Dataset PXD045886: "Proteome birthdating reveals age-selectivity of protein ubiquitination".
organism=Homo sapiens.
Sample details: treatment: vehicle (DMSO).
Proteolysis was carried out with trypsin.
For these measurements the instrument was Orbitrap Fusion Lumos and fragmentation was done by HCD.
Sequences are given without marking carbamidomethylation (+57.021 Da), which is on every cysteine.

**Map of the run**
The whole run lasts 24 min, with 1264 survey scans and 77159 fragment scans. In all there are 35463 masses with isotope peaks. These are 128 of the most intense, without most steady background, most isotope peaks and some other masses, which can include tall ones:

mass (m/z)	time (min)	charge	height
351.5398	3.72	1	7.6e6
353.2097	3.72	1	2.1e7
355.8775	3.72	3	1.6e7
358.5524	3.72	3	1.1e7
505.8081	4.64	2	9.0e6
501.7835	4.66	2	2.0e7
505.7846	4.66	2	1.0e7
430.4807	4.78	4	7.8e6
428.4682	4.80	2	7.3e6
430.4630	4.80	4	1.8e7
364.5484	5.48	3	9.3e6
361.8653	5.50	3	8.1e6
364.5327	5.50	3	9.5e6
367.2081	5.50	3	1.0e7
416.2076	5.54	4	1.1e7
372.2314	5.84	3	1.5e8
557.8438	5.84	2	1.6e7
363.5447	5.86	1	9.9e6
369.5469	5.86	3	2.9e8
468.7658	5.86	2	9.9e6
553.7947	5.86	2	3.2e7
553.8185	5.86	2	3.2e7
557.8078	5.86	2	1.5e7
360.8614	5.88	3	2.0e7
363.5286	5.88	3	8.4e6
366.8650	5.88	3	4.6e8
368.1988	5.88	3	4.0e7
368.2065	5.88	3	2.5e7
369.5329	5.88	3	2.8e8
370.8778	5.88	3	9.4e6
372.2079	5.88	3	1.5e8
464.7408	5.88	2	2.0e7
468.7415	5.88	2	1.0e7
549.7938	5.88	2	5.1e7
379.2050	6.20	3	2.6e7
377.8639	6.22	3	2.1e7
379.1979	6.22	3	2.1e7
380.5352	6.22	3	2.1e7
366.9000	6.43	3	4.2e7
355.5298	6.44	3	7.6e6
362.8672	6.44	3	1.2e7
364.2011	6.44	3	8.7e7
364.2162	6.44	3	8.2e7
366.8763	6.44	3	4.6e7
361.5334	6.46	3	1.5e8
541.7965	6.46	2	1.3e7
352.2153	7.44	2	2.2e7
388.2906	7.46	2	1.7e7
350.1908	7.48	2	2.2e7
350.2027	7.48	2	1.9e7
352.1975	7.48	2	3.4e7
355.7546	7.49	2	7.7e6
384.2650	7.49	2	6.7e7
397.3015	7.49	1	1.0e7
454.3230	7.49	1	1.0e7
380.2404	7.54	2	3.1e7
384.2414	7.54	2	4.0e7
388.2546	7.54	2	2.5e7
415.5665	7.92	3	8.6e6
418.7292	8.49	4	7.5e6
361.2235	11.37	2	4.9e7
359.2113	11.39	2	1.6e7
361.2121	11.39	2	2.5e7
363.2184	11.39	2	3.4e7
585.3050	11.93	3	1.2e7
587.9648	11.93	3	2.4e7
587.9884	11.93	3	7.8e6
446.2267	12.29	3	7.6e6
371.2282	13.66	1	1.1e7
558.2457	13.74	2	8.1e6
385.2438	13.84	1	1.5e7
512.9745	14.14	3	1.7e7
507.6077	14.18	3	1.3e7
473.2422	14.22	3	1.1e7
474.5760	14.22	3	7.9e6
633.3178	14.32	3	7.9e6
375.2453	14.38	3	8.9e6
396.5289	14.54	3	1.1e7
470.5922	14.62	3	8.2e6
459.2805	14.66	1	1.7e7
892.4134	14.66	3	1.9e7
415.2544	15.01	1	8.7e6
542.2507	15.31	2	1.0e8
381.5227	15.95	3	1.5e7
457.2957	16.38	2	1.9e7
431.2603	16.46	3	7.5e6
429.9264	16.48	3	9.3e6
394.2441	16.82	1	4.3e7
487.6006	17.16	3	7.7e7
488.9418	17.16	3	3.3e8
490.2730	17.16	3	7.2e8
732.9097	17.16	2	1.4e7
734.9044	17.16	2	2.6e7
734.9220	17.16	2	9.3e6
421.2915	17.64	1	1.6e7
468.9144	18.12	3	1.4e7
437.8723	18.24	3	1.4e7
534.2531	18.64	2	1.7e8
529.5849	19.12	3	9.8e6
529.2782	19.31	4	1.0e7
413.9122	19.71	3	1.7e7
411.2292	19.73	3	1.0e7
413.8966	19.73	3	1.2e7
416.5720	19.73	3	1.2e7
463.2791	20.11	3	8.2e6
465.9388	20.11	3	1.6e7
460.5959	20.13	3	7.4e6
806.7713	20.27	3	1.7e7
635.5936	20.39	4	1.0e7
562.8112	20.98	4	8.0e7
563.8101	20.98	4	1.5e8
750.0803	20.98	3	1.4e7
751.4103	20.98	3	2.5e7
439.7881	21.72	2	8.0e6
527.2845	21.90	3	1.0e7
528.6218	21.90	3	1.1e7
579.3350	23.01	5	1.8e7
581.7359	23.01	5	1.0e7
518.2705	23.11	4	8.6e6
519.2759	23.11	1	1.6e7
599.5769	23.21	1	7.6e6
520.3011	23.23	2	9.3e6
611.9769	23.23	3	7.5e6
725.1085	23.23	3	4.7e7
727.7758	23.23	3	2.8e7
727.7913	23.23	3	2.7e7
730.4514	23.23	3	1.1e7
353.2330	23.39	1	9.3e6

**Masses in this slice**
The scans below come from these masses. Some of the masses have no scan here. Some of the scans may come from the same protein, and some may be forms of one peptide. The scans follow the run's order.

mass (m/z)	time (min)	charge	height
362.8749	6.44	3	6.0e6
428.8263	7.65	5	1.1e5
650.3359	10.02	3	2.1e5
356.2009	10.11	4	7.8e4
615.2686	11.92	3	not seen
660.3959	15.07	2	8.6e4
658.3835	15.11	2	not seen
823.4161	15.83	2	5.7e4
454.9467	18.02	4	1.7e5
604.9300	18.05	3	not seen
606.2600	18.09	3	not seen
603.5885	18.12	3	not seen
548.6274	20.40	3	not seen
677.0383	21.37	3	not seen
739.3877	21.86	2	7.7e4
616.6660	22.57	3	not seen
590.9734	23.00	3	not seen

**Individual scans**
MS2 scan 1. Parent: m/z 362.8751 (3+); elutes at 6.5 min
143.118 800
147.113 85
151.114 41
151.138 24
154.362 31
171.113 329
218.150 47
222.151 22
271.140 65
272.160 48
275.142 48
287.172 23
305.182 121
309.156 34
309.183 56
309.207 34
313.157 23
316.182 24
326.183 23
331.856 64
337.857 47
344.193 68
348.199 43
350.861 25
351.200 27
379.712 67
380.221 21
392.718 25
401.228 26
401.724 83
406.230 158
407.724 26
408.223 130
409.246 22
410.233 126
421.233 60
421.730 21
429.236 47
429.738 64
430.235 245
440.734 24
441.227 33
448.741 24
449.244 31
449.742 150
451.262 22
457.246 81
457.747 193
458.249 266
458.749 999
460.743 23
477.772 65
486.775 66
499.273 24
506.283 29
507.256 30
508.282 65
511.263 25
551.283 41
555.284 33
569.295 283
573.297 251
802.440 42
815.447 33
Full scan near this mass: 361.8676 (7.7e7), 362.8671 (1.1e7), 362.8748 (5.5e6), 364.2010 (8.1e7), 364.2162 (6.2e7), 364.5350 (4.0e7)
What each peak is: no assignments
Candidate: unidentified

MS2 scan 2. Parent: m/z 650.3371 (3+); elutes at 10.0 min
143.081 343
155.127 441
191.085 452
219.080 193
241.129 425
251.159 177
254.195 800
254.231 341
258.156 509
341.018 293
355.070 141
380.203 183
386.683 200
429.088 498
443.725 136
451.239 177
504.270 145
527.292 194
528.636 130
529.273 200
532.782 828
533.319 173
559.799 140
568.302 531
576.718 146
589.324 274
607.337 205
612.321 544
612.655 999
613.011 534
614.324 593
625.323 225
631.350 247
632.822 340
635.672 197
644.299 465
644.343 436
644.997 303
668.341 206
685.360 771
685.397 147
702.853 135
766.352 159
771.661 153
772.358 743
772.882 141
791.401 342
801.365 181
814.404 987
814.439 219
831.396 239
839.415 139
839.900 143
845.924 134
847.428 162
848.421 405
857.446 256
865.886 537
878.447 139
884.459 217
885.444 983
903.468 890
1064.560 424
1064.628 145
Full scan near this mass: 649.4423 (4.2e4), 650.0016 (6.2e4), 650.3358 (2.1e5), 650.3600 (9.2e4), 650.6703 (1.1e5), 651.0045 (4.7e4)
What each peak is: no assignments
Candidate: unknown

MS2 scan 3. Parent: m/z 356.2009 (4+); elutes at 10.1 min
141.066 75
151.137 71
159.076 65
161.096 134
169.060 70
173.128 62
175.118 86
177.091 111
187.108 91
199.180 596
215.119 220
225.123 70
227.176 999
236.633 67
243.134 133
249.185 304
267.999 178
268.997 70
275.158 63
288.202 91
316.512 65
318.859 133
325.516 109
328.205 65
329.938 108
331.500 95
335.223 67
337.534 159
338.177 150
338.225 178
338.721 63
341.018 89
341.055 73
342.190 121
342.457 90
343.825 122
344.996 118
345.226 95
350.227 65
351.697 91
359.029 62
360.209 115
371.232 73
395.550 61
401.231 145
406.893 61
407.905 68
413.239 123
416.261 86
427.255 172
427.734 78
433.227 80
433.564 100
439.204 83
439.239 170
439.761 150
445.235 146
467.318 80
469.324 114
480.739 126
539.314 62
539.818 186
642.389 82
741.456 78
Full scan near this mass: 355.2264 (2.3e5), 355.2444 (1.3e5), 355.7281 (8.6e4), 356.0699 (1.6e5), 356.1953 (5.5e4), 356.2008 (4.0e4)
What each peak is: y1 (151.137); y3 (335.223); y6 (642.389); y7 (741.456); y7²⁺ (371.232); y8²⁺ (439.761); y10²⁺ (539.818); y10³⁺ (360.209); b12³⁺ (395.550); b2-NH3 (169.060); precursor-H2O⁴⁺ (351.697)
Candidate: ANGTTVHVGIHPSK(+4) - 85%

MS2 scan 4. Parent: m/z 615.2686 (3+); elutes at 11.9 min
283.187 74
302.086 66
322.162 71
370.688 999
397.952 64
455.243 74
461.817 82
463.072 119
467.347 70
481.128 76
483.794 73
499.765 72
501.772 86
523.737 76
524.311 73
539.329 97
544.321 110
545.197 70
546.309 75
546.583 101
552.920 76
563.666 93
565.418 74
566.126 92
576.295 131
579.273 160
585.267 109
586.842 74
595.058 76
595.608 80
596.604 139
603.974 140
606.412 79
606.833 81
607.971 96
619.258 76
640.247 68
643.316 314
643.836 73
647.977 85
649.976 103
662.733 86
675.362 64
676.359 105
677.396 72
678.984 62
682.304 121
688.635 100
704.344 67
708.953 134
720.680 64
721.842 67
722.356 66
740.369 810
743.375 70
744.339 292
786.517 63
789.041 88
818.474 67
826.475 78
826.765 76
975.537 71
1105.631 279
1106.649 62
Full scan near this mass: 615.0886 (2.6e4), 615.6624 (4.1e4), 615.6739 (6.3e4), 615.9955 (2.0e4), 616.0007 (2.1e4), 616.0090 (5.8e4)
What each peak is: y5 (722.356)
Candidate: MFK(+8)SPDM(ox)TCCFYPK(+8) - 30% / EDGERSRCVYCQER - 15% / M(ox)FK(+8)SPDMTCCFYPK(+8) - 10%

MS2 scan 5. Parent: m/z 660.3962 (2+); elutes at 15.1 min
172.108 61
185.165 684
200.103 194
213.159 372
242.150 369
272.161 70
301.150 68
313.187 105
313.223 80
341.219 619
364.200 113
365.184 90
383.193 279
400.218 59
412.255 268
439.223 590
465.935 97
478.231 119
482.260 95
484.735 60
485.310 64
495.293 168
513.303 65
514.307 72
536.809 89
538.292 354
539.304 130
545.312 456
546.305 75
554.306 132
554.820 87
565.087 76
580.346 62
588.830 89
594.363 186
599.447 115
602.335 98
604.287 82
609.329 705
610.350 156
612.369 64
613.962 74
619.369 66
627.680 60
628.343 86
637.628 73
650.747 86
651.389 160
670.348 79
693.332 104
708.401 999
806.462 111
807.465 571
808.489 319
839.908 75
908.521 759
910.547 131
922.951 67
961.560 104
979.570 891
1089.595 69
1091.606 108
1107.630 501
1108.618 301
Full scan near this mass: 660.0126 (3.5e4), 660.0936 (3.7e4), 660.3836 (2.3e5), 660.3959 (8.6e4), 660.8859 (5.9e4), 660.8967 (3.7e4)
What each peak is: y11 (979.570); y12 (1107.630); b2 (213.159); b3 (341.219); b4 (412.255); b5 (513.303); b6 (612.369); y11-H2O (961.560); y12-H2O²⁺ (545.312); b5-H2O (495.293); b6-H2O (594.363); a2 (185.165); a3 (313.223); a5 (485.310); precursor-H2O²⁺ (651.389); ATV internal (272.161); QAT internal (301.150); LQA internal (313.187); QATV internal (400.218)
Candidate: VLQATVVAVGSGSK(+4) - 75%

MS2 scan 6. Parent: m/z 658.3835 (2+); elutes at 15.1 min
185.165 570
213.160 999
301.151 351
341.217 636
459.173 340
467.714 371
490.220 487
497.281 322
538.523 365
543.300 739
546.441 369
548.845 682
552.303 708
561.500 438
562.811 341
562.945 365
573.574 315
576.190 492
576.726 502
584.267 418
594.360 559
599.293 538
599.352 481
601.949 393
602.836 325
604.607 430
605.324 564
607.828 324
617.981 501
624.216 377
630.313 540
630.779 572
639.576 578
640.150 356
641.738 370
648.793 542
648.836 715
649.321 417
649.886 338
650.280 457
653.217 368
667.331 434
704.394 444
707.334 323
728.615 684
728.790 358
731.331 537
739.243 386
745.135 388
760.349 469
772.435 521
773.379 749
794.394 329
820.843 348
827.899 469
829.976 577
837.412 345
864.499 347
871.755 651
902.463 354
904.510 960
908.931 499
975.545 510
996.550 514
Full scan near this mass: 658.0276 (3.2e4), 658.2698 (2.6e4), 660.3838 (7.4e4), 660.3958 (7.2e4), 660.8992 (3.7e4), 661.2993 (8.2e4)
What each peak is: y7 (605.324); y8 (704.394); y10 (904.510); y11 (975.545); y12²⁺ (552.303); b2 (213.160); b3 (341.217); y12-H2O²⁺ (543.300); b6-H2O (594.360); a2 (185.165); QAT internal (301.151)
Candidate: VLQATVVAVGSGSK - 90%

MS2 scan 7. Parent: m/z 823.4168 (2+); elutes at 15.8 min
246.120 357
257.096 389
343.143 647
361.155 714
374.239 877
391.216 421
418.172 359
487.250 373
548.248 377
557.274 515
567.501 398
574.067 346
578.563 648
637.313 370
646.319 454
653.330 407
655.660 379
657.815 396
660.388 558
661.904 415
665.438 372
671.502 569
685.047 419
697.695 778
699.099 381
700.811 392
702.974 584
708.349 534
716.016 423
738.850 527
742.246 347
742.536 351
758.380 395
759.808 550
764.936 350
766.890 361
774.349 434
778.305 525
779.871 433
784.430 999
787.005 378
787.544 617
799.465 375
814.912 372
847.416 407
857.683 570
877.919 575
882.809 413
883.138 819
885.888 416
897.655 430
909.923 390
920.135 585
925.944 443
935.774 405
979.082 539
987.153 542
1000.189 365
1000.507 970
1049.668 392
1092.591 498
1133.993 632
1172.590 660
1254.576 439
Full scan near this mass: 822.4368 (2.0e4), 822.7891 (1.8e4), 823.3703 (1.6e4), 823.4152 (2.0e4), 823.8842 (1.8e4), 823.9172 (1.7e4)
What each peak is: y2 (374.239); y6 (784.430); y8 (1000.507); y10 (1172.590); b3 (361.155); b6 (646.319); b3-H2O (343.143); b5-H2O (557.274); b12-H2O (1254.576)
Candidate: ICSLTASEGPQQK(gg)I - 90%

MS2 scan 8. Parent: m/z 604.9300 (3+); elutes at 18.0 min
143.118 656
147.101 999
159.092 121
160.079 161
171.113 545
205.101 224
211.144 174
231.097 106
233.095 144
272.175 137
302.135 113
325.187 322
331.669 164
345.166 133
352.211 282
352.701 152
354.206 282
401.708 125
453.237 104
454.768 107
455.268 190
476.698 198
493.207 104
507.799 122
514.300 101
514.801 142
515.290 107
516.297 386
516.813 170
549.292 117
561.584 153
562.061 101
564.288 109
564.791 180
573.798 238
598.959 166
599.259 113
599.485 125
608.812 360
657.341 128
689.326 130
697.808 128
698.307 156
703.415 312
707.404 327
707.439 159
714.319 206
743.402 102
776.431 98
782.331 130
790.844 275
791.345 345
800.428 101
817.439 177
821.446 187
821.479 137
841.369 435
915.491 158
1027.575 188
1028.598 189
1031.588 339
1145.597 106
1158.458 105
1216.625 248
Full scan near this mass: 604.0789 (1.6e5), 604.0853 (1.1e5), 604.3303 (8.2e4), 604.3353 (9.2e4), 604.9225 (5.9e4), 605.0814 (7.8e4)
What each peak is: y4 (453.237); y6 (714.319); y11²⁺ (697.808); y12²⁺ (790.844); y13²⁺ (841.369); b2 (233.095); b7²⁺ (476.698); y12-NH3²⁺ (782.331); a2 (205.101); precursor-NH3³⁺ (599.259); immonium W (159.092); y11²⁺ isotope (698.307); y12²⁺ isotope (791.345)
Candidate: MTWHVHCFTCAACK(+4) - 99%

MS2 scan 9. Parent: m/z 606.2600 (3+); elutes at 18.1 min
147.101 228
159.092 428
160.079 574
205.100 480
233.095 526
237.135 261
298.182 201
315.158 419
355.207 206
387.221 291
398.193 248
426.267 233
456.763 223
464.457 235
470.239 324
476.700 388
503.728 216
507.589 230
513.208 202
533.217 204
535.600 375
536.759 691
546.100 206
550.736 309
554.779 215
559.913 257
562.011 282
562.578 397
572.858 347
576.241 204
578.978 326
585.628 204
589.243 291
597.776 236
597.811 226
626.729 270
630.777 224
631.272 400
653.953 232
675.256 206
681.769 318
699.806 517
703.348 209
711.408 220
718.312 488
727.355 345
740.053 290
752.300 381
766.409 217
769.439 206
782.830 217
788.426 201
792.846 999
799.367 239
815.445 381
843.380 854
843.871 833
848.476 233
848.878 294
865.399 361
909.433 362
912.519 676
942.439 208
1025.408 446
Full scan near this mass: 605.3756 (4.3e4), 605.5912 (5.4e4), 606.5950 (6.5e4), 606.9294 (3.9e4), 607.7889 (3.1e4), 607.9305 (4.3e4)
Against scan 8, this peptide measures about 3.99 Da heavier. Recurring here: scan 8's b2 and b7²⁺. Shifted by that mass, divided by the ion's charge: scan 8's y6 to 718.312, y11²⁺ to 699.806, y12²⁺ to 792.846.
What each peak is: y2 (315.158); y6 (718.312); y8 (1025.408); y8²⁺ (513.208); y10²⁺ (631.272); y11²⁺ (699.806); y12²⁺ (792.846); y13³⁺ (562.578); b2 (233.095); b7²⁺ (476.700); a2 (205.100); immonium W (159.092)
Candidate: MTWHVHCFTCAACK(+8) - 99%

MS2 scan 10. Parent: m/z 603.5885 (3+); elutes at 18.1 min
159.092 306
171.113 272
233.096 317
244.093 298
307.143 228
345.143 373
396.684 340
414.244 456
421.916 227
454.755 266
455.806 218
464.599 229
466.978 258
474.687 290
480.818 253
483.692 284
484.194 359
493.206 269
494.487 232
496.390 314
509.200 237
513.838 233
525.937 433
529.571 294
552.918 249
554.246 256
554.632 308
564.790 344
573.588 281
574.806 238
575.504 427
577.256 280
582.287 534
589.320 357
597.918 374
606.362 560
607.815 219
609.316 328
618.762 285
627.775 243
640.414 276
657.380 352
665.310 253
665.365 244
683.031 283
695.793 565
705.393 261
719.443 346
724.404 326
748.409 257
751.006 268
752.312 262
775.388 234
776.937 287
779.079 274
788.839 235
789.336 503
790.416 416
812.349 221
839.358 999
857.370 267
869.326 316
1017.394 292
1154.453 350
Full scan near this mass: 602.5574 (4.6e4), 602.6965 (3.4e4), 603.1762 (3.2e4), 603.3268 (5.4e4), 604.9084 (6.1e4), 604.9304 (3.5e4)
Relative to scan 8, the neutral mass is about 4.02 Da lighter. Recurring here: that scan's b2. Shifted by that mass, divided by the ion's charge: that scan's y11²⁺ to 695.793, y12²⁺ to 788.839, y13²⁺ to 839.358.
What each peak is: y2 (307.143); y7 (857.370); y8 (1017.394); y8²⁺ (509.200); y9 (1154.453); y11²⁺ (695.793); y12²⁺ (788.839); y13²⁺ (839.358); b2 (233.096); b6²⁺ (396.684); immonium W (159.092)
Candidate: MTWHVHCFTCAACK - 99%

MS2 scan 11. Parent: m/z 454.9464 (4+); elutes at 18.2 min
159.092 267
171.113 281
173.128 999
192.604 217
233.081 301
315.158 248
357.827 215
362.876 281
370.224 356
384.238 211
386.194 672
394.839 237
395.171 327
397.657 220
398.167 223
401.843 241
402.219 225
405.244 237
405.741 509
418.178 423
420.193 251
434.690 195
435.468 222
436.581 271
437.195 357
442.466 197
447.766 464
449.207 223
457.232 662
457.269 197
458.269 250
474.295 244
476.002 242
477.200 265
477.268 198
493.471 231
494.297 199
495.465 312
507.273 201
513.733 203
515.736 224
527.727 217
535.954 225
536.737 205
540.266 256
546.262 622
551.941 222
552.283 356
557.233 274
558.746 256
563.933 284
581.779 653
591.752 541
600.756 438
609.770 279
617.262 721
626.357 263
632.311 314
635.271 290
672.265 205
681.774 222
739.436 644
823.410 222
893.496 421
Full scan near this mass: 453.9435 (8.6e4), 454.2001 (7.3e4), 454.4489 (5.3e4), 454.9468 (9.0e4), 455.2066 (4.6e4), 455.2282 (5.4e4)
What each peak is: y2 (315.158); y3 (386.194); y4 (457.232); y5 (617.262); b9²⁺ (600.756); b9-H2O²⁺ (591.752); immonium W (159.092)
Candidate: MTWHVHCFTCAACK(+8) - 75%

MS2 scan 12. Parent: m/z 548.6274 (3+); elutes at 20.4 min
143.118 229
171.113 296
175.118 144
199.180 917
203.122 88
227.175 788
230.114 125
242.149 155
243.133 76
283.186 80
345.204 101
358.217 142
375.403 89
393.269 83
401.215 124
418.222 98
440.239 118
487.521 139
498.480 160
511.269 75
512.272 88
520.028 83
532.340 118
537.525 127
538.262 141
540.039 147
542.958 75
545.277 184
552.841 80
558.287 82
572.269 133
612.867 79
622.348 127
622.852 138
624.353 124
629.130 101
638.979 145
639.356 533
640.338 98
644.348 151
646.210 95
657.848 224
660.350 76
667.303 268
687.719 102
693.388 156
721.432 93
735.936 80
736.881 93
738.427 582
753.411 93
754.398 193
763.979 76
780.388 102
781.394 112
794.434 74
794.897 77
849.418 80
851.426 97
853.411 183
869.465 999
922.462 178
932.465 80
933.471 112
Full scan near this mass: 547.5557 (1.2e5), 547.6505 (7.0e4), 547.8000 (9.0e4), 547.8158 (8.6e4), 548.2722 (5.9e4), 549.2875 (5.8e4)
What each peak is: no assignments
Candidate: not identified

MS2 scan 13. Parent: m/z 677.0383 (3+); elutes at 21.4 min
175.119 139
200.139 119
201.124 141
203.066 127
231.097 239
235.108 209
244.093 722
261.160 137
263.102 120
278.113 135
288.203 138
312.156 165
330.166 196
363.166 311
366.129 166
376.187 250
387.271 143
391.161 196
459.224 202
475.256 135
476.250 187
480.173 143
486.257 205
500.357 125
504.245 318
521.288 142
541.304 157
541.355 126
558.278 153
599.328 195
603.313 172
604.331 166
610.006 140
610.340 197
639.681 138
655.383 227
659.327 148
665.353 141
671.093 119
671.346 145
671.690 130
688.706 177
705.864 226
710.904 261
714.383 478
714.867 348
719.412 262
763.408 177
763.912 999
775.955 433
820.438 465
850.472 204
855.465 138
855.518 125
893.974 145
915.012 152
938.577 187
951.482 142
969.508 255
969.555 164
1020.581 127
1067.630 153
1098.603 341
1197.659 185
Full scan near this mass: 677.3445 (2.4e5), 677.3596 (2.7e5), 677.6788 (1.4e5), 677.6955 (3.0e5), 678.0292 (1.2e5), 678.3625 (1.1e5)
What each peak is: y1 (175.119); y2 (288.203); y3 (387.271); y4 (500.357); y8 (938.577); y9 (1067.630); y13²⁺ (775.955); y15³⁺ (610.340); b2 (201.124)
Candidate: LSDYNIQKESTLHLVLR - 85%

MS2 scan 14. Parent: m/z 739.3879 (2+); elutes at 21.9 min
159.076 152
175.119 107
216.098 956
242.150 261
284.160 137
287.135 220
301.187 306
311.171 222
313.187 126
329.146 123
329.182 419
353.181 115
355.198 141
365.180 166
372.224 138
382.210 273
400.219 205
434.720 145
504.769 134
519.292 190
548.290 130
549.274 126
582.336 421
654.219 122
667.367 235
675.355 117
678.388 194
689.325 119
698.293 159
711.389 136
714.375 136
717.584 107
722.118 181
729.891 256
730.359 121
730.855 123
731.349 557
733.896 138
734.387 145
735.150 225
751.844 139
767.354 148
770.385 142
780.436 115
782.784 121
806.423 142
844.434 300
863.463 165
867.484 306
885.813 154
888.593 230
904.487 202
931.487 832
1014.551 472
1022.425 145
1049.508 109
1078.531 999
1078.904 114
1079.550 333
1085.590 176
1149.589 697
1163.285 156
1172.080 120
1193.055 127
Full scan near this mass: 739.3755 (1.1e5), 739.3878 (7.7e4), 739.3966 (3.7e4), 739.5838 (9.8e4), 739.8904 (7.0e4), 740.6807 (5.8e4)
What each peak is: y8 (931.487); y10 (1149.589); b2 (159.076); b3 (216.098); b4 (329.182); b5 (400.219); y6-CH4SO (667.367); y8-CH4SO (867.484); y9-CH4SO (1014.551); y10-CH4SO (1085.590); b4-H2O (311.171); b5-H2O (382.210); a4 (301.187); a5 (372.224); AGL internal (242.150); AGLA internal (313.187)
Candidate: SAGLAFSLYQAM(ox)AK(+4) - 45%

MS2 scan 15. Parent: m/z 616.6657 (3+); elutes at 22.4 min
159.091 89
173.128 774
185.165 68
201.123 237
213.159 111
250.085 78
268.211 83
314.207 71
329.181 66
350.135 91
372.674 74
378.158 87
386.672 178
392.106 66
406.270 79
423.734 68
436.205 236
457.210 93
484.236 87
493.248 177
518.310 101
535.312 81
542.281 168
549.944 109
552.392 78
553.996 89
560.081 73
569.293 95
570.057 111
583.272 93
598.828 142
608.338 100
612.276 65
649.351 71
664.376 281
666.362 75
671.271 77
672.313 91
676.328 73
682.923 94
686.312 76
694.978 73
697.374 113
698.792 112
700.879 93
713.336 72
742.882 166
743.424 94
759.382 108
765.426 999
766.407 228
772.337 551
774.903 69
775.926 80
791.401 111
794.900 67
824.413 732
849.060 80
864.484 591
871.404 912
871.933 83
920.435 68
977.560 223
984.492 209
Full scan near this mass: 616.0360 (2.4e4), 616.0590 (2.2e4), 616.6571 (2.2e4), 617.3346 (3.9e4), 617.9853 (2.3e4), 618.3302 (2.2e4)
What each peak is: y6 (664.376); y7 (765.426); b8 (772.337); b8²⁺ (386.672); b9 (871.404); b9²⁺ (436.205); b10 (984.492); b11²⁺ (542.281); y5-NH3 (518.310); b8-NH3²⁺ (378.158); b10-NH3²⁺ (484.236); b14-NH3²⁺ (713.336); VT-CO internal (173.128); VI-CO internal (185.165); VT internal (201.123); VI internal (213.159); IVT internal (314.207)
Candidate: NSSHAGAFVIVTEEAIAK(+4) - 80%

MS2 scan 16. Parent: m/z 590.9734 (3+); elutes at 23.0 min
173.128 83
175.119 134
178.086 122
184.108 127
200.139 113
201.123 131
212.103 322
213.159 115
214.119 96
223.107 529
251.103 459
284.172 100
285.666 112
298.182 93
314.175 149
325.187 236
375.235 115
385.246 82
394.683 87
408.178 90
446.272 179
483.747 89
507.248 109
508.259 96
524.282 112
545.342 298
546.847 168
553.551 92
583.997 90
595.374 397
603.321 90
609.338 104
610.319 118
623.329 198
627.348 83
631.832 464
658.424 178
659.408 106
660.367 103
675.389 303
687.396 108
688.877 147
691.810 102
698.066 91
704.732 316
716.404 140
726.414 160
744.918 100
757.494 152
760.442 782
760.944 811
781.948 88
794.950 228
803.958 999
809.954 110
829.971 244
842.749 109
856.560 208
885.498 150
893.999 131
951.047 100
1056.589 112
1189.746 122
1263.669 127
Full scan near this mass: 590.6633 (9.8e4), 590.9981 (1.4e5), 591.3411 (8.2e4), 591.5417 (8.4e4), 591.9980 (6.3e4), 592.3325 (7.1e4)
What each peak is: no assignments
Candidate: none found

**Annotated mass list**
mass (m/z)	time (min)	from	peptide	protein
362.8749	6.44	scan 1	unknown	-
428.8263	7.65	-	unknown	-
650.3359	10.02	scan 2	unknown	-
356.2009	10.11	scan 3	ANGTTVHVGIHPSK(+4)	RPL26L1 (or a close relative)
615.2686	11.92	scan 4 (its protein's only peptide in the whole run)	MFK(+8)SPDM(ox)TCCFYPK(+8) (only a guess)	C5orf63, if the peptide is right (rests on one peptide)
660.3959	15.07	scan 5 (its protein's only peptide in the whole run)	VLQATVVAVGSGSK(+4) (uncertain)	HSPE1, if the peptide is right (rests on one peptide)
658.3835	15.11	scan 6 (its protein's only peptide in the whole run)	VLQATVVAVGSGSK	HSPE1 (rests on one peptide)
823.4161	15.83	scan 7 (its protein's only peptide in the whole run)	ICSLTASEGPQQK(gg)I	SSPN (rests on one peptide)
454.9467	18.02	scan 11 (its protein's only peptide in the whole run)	MTWHVHCFTCAACK(+8) (uncertain)	PDLIM7, if the peptide is right (rests on one peptide)
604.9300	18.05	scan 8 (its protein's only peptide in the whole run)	MTWHVHCFTCAACK(+4)	PDLIM7 (rests on one peptide)
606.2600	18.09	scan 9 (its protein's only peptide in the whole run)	MTWHVHCFTCAACK(+8)	PDLIM7 (rests on one peptide)
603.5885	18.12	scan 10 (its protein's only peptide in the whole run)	MTWHVHCFTCAACK	PDLIM7 (rests on one peptide)
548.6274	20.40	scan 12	unknown	-
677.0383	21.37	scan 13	LSDYNIQKESTLHLVLR	RPS27A (or a close relative)
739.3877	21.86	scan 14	SAGLAFSLYQAM(ox)AK(+4) (only a guess)	SERPINH1, if the peptide is right
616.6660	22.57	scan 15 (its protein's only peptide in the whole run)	NSSHAGAFVIVTEEAIAK(+4) (uncertain)	AARS1, if the peptide is right (rests on one peptide)
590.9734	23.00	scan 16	unknown	-